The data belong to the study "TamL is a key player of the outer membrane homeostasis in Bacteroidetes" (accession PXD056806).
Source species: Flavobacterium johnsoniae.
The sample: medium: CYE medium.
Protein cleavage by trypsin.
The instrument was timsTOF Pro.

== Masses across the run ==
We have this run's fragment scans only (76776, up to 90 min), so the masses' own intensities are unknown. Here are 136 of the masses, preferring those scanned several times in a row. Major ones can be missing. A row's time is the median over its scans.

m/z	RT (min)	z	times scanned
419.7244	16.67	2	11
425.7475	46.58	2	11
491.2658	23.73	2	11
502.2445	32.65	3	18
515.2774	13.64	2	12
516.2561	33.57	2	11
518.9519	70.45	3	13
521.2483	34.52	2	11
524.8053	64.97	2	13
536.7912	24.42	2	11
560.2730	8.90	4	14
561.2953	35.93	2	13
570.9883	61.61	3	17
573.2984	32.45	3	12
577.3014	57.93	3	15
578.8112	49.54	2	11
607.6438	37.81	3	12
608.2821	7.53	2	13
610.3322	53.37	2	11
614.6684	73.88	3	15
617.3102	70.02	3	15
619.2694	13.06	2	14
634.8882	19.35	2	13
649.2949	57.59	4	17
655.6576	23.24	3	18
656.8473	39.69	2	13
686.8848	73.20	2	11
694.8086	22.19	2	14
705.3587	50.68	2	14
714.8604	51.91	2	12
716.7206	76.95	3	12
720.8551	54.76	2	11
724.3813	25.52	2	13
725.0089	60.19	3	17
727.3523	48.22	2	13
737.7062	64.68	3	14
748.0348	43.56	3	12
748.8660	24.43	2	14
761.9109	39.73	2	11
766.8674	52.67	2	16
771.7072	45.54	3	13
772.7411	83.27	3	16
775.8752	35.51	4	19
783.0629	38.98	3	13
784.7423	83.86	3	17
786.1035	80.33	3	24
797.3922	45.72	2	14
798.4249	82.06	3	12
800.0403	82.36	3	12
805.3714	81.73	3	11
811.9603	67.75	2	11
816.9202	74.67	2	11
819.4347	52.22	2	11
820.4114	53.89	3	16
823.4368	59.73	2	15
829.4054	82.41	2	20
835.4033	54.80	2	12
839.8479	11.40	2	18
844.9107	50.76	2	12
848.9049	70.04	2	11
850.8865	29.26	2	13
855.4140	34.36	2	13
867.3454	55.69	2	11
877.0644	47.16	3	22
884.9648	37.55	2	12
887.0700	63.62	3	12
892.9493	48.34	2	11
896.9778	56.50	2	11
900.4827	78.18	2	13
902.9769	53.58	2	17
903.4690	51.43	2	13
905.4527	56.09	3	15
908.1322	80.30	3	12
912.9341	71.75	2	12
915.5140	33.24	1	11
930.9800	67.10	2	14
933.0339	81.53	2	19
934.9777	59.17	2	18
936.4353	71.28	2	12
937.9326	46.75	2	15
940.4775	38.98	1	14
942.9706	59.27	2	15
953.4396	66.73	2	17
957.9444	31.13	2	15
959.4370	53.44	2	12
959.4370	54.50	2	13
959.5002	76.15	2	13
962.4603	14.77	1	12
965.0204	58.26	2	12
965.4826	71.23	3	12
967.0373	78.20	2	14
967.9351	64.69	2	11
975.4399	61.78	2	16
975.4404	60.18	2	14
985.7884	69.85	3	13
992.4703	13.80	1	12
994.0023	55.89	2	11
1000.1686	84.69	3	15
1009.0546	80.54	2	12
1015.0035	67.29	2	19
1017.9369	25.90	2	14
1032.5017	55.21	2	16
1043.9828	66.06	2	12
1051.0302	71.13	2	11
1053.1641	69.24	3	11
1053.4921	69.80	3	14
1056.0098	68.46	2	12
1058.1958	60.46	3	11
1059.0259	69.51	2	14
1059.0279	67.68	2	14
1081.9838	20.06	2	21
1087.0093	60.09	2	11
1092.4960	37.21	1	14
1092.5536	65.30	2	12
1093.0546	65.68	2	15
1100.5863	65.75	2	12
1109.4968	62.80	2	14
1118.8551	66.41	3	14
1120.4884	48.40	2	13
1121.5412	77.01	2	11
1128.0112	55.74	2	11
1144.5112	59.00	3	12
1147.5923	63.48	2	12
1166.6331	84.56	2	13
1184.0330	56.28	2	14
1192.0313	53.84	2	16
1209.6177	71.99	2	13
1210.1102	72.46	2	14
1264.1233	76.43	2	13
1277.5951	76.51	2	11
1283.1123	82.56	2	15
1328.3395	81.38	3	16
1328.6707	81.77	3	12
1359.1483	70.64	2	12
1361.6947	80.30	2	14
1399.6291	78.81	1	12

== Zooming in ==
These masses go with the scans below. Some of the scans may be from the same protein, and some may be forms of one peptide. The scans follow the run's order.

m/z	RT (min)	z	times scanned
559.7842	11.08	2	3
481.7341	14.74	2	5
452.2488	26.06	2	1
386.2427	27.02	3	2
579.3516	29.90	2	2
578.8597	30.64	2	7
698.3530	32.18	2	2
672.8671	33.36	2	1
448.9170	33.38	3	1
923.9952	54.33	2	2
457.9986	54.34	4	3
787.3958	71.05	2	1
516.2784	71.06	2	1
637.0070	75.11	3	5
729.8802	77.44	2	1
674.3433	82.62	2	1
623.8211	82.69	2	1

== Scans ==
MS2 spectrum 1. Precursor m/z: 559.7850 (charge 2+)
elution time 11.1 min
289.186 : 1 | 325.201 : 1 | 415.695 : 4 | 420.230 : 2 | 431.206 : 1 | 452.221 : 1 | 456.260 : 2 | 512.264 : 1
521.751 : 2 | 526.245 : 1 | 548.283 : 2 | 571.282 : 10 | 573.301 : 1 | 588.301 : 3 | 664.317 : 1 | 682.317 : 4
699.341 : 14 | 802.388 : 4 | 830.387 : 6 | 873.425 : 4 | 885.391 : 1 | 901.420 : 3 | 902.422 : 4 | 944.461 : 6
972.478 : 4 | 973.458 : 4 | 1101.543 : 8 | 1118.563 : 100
Annotated peaks: y3 +AAK = 289.186; y4 +M = 420.230; y5 +Q = 548.283; b4 = 456.260; b5 +D = 571.282; b6 +Q = 699.341; b7 +M = 830.387; b7++ = 415.695; b8 +A = 901.420; y8-H2O = 873.425; y9-H2O = 944.461; b6-NH3 = 682.317; a7 = 802.388; parent = 1118.563
Leading candidate: RAIDDQMAAK, 0.99

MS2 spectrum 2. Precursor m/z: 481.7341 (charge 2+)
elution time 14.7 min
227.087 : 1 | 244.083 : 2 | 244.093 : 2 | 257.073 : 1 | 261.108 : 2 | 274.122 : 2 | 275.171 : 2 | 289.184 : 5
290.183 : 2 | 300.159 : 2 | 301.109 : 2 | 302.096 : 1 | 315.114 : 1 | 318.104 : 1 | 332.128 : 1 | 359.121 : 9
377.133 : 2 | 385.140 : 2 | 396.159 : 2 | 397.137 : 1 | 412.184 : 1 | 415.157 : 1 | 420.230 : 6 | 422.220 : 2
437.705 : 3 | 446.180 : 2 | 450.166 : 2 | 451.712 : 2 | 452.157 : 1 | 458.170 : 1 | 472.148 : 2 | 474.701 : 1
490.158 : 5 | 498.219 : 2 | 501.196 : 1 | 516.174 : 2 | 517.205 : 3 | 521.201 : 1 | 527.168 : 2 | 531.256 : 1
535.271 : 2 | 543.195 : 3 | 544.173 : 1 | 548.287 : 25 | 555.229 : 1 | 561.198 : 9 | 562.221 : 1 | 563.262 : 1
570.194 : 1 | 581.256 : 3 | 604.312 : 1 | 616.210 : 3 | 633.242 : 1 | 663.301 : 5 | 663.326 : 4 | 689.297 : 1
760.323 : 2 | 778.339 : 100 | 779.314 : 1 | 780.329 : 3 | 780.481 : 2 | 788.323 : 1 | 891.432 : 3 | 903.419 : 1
Compared with scan 1, this peptide measures about 156.10 Da lighter. Shared peaks include that scan's y3, y4 and y5. Moved by the same mass: scan 1's b4 to 300.159 (b3 here).
Annotated peaks: y3 +AAK = 289.184; y4 +M = 420.230; y5 +Q = 548.287; y6 +D = 663.301; y7 +D = 778.339; y8 +I = 891.432; b3 +AID = 300.159; y5-NH3 = 531.256; y7-H2O = 760.323; y8-NH3++ = 437.705; internal-DQ = 244.093; internal-MAA = 274.122; internal-DDQ = 359.121; internal-DDQM = 490.158
Leading candidate: AIDDQMAAK, 0.99

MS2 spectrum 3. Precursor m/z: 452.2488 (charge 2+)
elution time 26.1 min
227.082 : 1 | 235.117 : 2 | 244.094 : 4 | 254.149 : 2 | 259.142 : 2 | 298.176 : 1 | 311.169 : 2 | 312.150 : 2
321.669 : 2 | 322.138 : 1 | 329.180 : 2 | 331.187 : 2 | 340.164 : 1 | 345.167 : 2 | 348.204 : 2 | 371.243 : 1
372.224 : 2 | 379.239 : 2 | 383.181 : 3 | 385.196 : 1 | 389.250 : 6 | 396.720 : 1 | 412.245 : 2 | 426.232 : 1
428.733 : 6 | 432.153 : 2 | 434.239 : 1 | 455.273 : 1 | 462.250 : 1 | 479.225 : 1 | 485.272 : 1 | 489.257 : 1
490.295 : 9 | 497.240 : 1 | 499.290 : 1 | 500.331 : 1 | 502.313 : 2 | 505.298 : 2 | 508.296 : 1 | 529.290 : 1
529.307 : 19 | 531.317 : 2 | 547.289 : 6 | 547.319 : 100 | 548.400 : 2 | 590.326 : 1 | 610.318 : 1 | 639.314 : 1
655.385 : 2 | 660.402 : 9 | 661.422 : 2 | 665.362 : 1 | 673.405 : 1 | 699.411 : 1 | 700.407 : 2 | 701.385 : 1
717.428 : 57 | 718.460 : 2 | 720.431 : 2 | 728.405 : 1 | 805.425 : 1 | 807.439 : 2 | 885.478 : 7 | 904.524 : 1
Annotated peaks: y3 +LTR = 389.250; y4 +T = 490.295; y5 +G = 547.319; y6 +L = 660.402; y7 +G = 717.428; b3 +GEG = 244.094; y2-NH3 = 259.142; y3-H2O = 371.243; y3-NH3 = 372.224; y5-H2O = 529.307; y7-H2O = 699.411; y7-NH3 = 700.407; b6-H2O = 497.240; b7-H2O = 610.318; internal-GLGT = 329.180
Leading candidate: GEGLGTLTR, 0.50; alternatively GEGIGTLTR, 0.50
Leucine and isoleucine cannot be told apart here.

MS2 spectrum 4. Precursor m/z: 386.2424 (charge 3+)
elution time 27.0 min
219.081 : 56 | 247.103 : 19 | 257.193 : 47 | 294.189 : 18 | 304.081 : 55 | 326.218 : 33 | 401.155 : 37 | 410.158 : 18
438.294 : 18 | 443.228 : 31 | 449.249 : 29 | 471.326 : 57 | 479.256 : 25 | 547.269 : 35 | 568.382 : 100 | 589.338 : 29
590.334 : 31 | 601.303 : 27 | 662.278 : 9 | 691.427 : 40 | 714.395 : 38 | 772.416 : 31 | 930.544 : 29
Annotated peaks: y4 = 471.326; y5 +P = 568.382; y8 +AQY = 930.544; b5 = 589.338
Leading candidate: ILAQYPPVKK, 0.90

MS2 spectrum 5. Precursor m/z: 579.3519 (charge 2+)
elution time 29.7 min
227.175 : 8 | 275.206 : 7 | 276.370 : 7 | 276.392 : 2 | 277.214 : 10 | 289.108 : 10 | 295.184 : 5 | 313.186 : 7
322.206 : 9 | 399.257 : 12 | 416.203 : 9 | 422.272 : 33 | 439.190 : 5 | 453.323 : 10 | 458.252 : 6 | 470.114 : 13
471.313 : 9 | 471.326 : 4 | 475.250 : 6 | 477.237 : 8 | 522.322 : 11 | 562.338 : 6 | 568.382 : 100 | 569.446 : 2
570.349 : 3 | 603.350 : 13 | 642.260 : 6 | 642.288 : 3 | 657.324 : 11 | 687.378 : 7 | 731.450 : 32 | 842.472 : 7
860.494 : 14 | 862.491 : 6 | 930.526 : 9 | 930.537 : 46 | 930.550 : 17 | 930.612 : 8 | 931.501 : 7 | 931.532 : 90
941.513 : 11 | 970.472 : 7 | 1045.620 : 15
Compared with scan 4, the neutral mass is about 0.98 Da heavier. The peaks in common include scan 4's y4 and y5. Moved by the same mass: that scan's y8 to 931.532.
Annotated peaks: y2 +KK = 275.206; y4 +PV = 471.326; y5 +P = 568.382; y6 +Y = 731.450; y7 +Q(deam) = 860.494; y8 +A = 931.532; b2 +IL = 227.175; b6 = 687.378; y4-H2O = 453.323; parent-H2O++ = 570.349; internal-LAQ(deam)Y = 477.237
Leading candidate: ILAQ(deam)YPPVKK, 0.99

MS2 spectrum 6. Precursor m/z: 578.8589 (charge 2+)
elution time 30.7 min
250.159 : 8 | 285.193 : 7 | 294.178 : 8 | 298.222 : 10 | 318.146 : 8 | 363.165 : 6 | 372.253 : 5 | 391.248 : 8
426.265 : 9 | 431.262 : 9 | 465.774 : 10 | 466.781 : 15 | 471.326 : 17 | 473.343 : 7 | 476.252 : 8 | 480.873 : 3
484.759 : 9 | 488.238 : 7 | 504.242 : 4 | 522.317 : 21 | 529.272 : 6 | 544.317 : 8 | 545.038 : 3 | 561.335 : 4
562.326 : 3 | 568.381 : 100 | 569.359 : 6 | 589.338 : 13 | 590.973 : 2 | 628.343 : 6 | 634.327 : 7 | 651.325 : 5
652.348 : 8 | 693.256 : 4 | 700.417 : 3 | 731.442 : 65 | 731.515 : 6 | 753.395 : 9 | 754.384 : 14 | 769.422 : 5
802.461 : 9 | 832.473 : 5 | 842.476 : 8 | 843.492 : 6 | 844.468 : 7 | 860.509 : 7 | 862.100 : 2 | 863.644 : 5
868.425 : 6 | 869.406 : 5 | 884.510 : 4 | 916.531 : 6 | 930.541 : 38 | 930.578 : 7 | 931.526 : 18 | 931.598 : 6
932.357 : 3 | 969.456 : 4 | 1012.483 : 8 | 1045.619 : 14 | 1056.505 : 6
The same neutral mass as scan 4, at another charge, but 4 min later. Recurring here: scan 4's b5, y4, y5 and y8.
Annotated peaks: y4 = 471.326; y5 +P = 568.381; y6 +Y = 731.442; y8 +AQ = 930.541; y8++ = 465.774; y9++ +L = 522.317; b4 = 426.265; b5 +Y = 589.338; y7-NH3 = 842.476; a5 = 561.335; internal-AQY = 363.165; internal-LAQY = 476.252
Leading candidate: ILAQYPPVKK, 0.99

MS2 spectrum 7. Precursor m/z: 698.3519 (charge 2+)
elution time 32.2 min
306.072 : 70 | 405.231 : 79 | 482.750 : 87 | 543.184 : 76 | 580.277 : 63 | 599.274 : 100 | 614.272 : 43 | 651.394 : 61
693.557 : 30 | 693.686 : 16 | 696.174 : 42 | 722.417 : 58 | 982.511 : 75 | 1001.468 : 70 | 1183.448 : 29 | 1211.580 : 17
Annotated peaks: y6 = 651.394; y7 +A = 722.417; y11 = 1211.580; b10 = 1001.468; y9-NH3++ = 482.750
Leading candidate: AIDDQMAAKGFTK, 0.90

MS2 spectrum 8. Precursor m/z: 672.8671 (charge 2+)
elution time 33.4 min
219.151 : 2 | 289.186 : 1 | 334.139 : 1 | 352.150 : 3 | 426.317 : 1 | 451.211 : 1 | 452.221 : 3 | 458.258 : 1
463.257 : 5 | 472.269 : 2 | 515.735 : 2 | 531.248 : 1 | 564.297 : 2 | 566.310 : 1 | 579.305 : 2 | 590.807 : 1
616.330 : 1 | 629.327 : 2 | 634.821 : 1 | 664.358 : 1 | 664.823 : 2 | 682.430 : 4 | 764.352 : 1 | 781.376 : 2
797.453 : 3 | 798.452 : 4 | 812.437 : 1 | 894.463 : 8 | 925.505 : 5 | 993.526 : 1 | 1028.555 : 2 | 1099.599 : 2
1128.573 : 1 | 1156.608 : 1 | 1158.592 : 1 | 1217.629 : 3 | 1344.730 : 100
Against scan 1, the neutral mass is about 226.16 Da heavier. Shared peaks include that scan's y3. Shifted by that mass: scan 1's b4 to 682.430 (b6 here), b5 to 797.453 (b7 here), b6 to 925.505 (b8 here).
Annotated peaks: y3 +AAK = 289.186; y11++ = 616.330; b6 = 682.430; b7 +D = 797.453; b8 +Q = 925.505; b8++ = 463.257; b10++ +MA = 564.297; b11-H2O++ = 590.807; parent-NH3++ = 664.358; parent = 1344.730
Leading candidate: ILRAIDDQMAAK, 0.90
Likely interfering peptide: STYVIC(cam)NGFKR (2+), giving b3 = 352.150; y6 = 781.376; y7 = 894.463; y8 = 993.526

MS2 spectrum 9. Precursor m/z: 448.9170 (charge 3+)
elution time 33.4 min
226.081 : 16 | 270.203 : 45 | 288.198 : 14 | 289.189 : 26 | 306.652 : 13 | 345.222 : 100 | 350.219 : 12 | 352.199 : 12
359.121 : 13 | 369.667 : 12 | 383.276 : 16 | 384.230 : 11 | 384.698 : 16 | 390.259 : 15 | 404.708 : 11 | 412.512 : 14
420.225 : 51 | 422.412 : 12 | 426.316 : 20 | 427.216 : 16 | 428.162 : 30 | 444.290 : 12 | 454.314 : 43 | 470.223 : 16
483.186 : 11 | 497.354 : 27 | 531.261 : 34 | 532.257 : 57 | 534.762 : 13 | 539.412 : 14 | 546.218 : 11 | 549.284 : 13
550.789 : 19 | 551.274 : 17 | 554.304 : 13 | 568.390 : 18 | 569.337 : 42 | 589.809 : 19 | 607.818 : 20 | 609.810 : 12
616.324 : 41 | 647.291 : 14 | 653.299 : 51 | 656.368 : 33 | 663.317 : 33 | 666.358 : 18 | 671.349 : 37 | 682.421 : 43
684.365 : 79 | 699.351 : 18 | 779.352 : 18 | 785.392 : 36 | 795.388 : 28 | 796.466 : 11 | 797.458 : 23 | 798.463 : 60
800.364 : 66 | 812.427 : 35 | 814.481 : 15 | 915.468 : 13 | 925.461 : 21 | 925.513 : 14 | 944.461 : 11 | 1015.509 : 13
Same neutral mass as scan 8, in a different charge state and at about the same time. The peaks in common include scan 8's b6, b7, b8, y3 and y11++.
Annotated peaks: y3 +AAK = 289.189; y4 +M = 420.225; y6 +DQ = 663.317; y11++ = 616.324; b3 +ILR = 383.276; b4 +A = 454.314; b6 +ID = 682.421; b7 +D = 797.458; b8 +Q = 925.513; y5-NH3 = 531.261; y9-H2O = 944.461; y10-H2O++ = 550.789; y10-NH3++ = 551.274; y11-NH3++ = 607.818; a4 = 426.316; internal-DDQ = 359.121
Leading candidate: ILRAIDDQMAAK, 0.99

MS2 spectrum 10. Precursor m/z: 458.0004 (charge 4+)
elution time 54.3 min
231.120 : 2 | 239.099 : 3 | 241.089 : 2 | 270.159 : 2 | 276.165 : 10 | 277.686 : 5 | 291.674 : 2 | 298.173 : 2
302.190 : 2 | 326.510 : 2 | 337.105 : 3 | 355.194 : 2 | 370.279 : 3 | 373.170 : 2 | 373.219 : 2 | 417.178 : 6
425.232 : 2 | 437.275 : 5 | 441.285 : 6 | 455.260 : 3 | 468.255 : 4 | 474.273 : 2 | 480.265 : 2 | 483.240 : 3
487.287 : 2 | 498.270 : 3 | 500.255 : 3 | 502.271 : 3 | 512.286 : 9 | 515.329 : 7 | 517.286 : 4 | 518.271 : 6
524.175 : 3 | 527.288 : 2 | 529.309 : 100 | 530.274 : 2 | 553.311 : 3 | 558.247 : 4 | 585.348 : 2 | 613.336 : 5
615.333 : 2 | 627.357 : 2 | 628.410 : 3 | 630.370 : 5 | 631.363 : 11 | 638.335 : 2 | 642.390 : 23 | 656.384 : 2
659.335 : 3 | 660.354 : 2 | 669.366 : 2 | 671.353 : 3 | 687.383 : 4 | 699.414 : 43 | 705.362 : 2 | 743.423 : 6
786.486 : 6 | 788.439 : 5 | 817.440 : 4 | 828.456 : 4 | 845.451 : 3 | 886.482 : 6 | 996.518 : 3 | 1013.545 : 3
Annotated peaks: y2 +TR = 276.165; y5 +GT(-h2o)L = 529.309; y6 +L = 642.390; y7 +G = 699.414; y8 +E = 828.456; y10 +QG = 1013.545; b4 = 517.286; b5 +I = 630.370; y4-NH3 = 455.260; y5-NH3 = 512.286; y10-NH3 = 996.518; y10-H2O++ = 498.270; b4-NH3 = 500.255; b5-NH3 = 613.336; internal-T(-h2o)LT = 298.173; internal-GT(-h2o)LT = 355.194; internal-KEMI = 502.271
Leading candidate: KKEMIWQGEGLGT(-h2o)LTR, 0.45; alternatively KKEMIWQGEGIGT(-h2o)LTR, 0.40
Leucine and isoleucine cannot be told apart here.

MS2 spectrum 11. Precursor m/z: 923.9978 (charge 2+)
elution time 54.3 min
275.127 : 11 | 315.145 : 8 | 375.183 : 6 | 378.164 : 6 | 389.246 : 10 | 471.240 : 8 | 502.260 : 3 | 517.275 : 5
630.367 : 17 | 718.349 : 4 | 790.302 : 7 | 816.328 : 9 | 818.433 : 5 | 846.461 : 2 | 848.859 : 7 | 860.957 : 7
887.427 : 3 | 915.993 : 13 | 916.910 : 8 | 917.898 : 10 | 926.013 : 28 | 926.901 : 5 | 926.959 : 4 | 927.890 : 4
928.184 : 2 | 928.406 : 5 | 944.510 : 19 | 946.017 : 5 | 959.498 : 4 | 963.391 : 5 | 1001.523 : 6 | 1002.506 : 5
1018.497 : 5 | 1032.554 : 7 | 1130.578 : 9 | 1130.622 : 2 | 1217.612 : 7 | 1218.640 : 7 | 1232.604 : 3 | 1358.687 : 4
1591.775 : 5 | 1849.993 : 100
Annotated peaks: y3 +LTR = 389.246; y8 = 846.461; y11 +WQG = 1217.612; b4 = 517.275; b5 +I = 630.367; b7 +WQ = 944.510; b8 +G = 1001.523; b9 +E = 1130.578
Leading candidate: KKEMIWQGEGIGTLTR, 0.65; alternatively KKEMIWQGEGLGTLTR, 0.25
Leucine and isoleucine cannot be told apart here.

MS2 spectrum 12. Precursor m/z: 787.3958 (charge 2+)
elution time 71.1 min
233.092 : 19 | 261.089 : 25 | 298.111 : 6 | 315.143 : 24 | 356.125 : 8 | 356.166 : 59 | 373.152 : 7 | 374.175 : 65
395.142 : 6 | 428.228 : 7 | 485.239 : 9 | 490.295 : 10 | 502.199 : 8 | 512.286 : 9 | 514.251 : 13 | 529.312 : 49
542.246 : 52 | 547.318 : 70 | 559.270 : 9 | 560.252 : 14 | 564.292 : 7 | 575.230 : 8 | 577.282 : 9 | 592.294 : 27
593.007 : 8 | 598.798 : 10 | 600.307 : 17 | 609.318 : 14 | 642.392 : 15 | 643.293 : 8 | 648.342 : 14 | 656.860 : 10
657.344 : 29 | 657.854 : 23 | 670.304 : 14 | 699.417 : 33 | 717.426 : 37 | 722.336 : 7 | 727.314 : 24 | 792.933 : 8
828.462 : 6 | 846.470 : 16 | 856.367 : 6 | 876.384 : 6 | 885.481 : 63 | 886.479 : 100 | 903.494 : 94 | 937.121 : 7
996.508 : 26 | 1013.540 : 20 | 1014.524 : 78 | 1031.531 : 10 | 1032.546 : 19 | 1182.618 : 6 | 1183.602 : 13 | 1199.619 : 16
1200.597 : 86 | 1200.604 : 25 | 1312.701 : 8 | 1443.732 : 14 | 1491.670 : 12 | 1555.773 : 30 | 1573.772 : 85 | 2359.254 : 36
Annotated peaks: y4 = 490.295; y5 +G = 547.318; y7 +GL = 717.426; y8 +E = 846.470; y9 +G = 903.494; y10 +Q(-nh3) = 1014.524; y11 +W = 1200.604; y12++ +I = 657.344; b2 +EM = 261.089; b3 +I = 374.175; b4 +W = 560.252; y5-H2O = 529.312; y6-H2O = 642.392; y7-H2O = 699.417; y8-H2O = 828.462; y9-H2O = 885.481; y9-NH3 = 886.479; y10-H2O = 996.508; y11-NH3++ = 592.294; y12-H2O++ = 648.342; b3-H2O = 356.166; b4-H2O = 542.246; a2 = 233.092; parent = 1573.772
Leading candidate: EMIWQ(-nh3)GEGLGTLTR, 0.20; alternatively EMIWQ(-nh3)GEGIGTLTR, 0.20
Leucine and isoleucine cannot be told apart here.

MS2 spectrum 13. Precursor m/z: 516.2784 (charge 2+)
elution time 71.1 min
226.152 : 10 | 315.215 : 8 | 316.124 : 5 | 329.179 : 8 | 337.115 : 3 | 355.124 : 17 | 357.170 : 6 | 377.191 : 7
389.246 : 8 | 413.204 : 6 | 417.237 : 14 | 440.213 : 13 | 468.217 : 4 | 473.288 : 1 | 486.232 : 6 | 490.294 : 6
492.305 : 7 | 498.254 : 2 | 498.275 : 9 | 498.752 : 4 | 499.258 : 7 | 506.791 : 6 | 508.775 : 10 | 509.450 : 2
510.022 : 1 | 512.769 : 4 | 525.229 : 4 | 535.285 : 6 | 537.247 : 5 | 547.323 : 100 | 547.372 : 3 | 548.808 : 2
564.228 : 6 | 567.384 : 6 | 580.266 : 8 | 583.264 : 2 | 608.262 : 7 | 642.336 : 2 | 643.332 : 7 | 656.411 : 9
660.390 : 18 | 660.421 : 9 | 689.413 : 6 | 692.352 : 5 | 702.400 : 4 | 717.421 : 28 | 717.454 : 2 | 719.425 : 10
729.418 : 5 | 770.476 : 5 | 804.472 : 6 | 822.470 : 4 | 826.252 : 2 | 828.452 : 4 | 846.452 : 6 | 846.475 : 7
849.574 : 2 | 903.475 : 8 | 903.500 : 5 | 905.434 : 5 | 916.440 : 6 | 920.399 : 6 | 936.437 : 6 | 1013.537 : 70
Annotated peaks: y3 +LTR = 389.246; y4 +T = 490.294; y5 +G = 547.323; y7 +GL = 717.421; y8 +E = 846.475; y9 +G = 903.500; y8-H2O = 828.452; b4-NH3 = 355.124; b5-NH3 = 468.217; b6-NH3 = 525.229; internal-GLGT = 329.179
Leading candidate: QGEGLGTLTR, 0.50; alternatively QGEGIGTLTR, 0.50
Leucine and isoleucine cannot be told apart here.

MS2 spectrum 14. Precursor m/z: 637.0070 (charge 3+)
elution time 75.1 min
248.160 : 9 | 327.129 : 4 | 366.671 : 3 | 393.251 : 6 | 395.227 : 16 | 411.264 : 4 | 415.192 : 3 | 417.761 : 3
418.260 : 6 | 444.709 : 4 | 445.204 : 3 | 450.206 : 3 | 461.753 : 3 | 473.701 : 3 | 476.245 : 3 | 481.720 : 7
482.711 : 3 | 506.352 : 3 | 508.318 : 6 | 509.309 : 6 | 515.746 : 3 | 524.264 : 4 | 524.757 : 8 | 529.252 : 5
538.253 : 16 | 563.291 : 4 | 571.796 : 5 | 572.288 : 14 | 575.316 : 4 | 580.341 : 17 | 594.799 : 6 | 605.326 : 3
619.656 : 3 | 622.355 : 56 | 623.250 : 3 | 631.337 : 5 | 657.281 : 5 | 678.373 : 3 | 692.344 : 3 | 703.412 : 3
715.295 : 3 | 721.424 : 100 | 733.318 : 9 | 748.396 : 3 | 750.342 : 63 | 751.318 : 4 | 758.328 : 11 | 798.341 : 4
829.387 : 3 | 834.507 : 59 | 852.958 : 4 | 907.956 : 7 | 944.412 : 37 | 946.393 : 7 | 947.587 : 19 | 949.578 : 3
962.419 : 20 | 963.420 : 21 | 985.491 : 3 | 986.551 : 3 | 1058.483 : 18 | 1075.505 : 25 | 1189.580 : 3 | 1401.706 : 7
Annotated peaks: y2 +TK = 248.160; y3 +F = 395.227; y4 +I = 508.318; y5 +N = 622.355; y6 +V = 721.424; y7 +L = 834.507; y7++ = 417.761; y8 +L = 947.587; y10++ +PD = 580.341; y15++ = 852.958; b7 = 750.342; b9 +PD = 962.419; b9++ = 481.720; b10 +L = 1075.505; b10++ = 538.253; b11++ +L = 594.799; b13 +VN = 1401.706; y5-NH3 = 605.326; y6-H2O = 703.412; b7-NH3 = 733.318; b7-H2O++ = 366.671; b8-H2O = 829.387; b8-H2O++ = 415.192; b9-H2O = 944.412; b10-NH3 = 1058.483; b10-H2O++ = 529.252; b13-H2O++ = 692.344; parent-NH3+++ = 631.337; internal-DNP = 327.129; internal-KSDN = 445.204; b9 isotope = 963.420
Leading candidate: GFTKSDNPDLLVNIFTK, 0.99

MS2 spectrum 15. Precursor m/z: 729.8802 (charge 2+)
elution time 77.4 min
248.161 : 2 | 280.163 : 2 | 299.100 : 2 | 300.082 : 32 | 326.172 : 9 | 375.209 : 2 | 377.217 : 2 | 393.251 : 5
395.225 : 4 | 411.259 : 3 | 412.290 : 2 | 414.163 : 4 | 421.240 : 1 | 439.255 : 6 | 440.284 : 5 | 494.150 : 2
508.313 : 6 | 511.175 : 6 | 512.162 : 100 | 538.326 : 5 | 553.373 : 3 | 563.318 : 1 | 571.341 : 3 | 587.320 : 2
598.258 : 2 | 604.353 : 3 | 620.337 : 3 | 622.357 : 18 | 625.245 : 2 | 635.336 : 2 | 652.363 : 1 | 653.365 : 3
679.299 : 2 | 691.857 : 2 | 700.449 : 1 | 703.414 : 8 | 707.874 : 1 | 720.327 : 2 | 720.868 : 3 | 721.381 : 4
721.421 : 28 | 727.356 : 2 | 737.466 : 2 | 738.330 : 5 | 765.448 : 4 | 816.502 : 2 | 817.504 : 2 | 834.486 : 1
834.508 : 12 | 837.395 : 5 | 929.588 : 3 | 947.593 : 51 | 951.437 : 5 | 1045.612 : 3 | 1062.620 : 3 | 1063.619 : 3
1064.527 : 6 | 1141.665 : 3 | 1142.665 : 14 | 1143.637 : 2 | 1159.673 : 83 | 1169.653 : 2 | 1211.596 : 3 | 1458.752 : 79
Relative to scan 14, this peptide measures about 450.25 Da lighter. The peaks in common include scan 14's y2, y3, y4, y5, y6, y7 and y8. Shifted by that mass: that scan's b7 to 300.082 (b3 here), b9 to 512.162 (b5 here), b10 to 625.245 (b6 here), b13 to 951.437 (b9 here).
Annotated peaks: y2 +TK = 248.161; y3 +F = 395.225; y4 +I = 508.313; y5 +N = 622.357; y6 +V = 721.421; y7 +L = 834.508; y8 +L = 947.593; y9 +D = 1062.620; y10 +P = 1159.673; b3 +SDN(-nh3) = 300.082; b5 +PD = 512.162; b6 +L = 625.245; b7 +L = 738.330; b8 +V = 837.395; b9 +N = 951.437; b10 +I = 1064.527; b11 +F = 1211.596; y3-H2O = 377.217; y6-H2O = 703.414; y7-H2O = 816.502; y8-H2O = 929.588; y10-H2O = 1141.665; y10-H2O++ = 571.341; y11-NH3++ = 620.337; b5-H2O = 494.150; b7-H2O = 720.327; parent-H2O++ = 720.868; parent = 1458.752; internal-PDL = 326.172; internal-PDLL = 439.255; internal-LLVN = 440.284; internal-PDLLV = 538.326; internal-PDLLVN = 652.363; y9 isotope = 1063.619
Leading candidate: SDN(-nh3)PDLLVNIFTK, 0.70

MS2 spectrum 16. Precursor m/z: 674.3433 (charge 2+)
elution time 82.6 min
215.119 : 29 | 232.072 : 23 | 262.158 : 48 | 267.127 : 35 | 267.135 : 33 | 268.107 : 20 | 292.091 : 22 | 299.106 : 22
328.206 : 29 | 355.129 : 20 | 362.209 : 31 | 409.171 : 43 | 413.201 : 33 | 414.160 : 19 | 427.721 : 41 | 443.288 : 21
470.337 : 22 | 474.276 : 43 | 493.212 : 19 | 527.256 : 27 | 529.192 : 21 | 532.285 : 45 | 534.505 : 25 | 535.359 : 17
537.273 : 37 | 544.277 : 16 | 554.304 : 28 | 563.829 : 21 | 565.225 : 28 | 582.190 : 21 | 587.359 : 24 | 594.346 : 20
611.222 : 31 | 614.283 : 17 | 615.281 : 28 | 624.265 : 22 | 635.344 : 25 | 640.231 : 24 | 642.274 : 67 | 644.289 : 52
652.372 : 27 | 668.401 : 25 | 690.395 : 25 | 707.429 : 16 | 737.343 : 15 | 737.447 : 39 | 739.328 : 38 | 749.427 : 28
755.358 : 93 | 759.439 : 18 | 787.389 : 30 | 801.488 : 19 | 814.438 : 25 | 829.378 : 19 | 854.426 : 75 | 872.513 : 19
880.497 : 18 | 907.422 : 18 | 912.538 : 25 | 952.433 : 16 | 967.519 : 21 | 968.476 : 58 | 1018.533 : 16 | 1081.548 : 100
Annotated peaks: y2 +FT = 267.135; b4 = 414.160; b5 +D = 529.192; b6 +L = 642.274; b7 +L = 755.358; b8 +V = 854.426; b9 +N = 968.476; b10 +I = 1081.548; y3-H2O = 362.209; y7-H2O = 801.488; b6-H2O = 624.265; b7-H2O = 737.343; a6 = 614.283; internal-PDLLVN = 652.372
Leading candidate: SDNPDLLVNIFT, 0.99

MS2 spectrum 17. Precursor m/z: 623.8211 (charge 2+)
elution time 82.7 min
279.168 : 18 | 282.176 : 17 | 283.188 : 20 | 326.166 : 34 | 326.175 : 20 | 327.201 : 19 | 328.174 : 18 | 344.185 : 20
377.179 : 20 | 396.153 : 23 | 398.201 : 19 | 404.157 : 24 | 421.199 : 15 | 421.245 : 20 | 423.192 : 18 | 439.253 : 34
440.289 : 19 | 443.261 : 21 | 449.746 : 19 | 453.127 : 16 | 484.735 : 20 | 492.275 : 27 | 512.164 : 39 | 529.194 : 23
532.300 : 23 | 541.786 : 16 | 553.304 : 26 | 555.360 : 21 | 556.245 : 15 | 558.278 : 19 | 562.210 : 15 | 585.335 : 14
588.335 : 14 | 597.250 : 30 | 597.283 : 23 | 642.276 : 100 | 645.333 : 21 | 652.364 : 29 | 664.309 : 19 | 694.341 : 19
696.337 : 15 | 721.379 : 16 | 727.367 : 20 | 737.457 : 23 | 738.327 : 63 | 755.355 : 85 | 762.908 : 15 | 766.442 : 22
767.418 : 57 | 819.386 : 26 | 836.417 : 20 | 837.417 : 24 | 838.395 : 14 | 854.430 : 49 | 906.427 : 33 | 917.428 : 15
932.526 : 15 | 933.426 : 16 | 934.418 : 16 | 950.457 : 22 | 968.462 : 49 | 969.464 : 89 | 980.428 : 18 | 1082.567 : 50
Compared with scan 16, the neutral mass is about 101.04 Da lighter. Recurring here: scan 16's b5, b6, b7, b8 and b9.
Annotated peaks: y2 +IF = 279.168; y4 +VN = 492.275; b5 = 529.194; b6 +L = 642.276; b7 +L = 755.355; b8 +V = 854.430; b9 +N = 968.462; y5-NH3 = 588.335; b4-H2O = 396.153; b5-NH3 = 512.164; b7-NH3 = 738.327; b8-H2O = 836.417; b9-H2O = 950.457; internal-LVN = 327.201; internal-PDLL = 439.253; internal-PDLLVN = 652.364
Leading candidate: SDNPDLLVNIF, 0.98

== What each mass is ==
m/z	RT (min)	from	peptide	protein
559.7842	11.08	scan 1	RAIDDQMAAK	DUF4136 domain-containing protein (A0A1M6S526)
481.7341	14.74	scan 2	AIDDQMAAK	DUF4136 domain-containing protein (A0A1M6S526)
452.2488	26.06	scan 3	GEGLGTLTR (I or L uncertain)	DUF4136 domain-containing protein (A0A1M6S526)
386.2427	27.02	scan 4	ILAQYPPVKK	DUF4136 domain-containing protein (A0A1M6S526)
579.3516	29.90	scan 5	ILAQ(deam)YPPVKK	DUF4136 domain-containing protein (A0A1M6S526)
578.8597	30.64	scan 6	ILAQYPPVKK	DUF4136 domain-containing protein (A0A1M6S526)
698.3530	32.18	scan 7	AIDDQMAAKGFTK	DUF4136 domain-containing protein (A0A1M6S526)
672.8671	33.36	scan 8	ILRAIDDQMAAK	DUF4136 domain-containing protein (A0A1M6S526)
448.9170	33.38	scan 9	ILRAIDDQMAAK	DUF4136 domain-containing protein (A0A1M6S526)
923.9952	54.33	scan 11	KKEMIWQGEGIGTLTR (I or L uncertain)	DUF4136 domain-containing protein (A0A1M6S526)
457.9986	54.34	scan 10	KKEMIWQGEGLGT(-h2o)LTR (I or L uncertain)	DUF4136 domain-containing protein (A0A1M6S526)
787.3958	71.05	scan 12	EMIWQ(-nh3)GEGLGTLTR (only a guess)	DUF4136 domain-containing protein (A0A1M6S526), if the peptide is right
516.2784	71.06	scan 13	QGEGLGTLTR (I or L uncertain)	DUF4136 domain-containing protein (A0A1M6S526)
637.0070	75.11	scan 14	GFTKSDNPDLLVNIFTK	DUF4136 domain-containing protein (A0A1M6S526)
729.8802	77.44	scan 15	SDN(-nh3)PDLLVNIFTK (uncertain)	DUF4136 domain-containing protein (A0A1M6S526), if the peptide is right
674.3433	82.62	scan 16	SDNPDLLVNIFT	DUF4136 domain-containing protein (A0A1M6S526)
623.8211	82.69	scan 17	SDNPDLLVNIF	DUF4136 domain-containing protein (A0A1M6S526)

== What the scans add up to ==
- Scans 1, 2, 3, 4, 5, 6, 7, 8, 9, 10, 11, 13, 14, 16 and 17: 12 peptides of DUF4136 domain-containing protein (SAMN05444388_11386, A0A1M6S526). These scans cover residues 59-87, 138-153 and 169-178 of its 178 residues. Scans 12 and 15 may belong here too.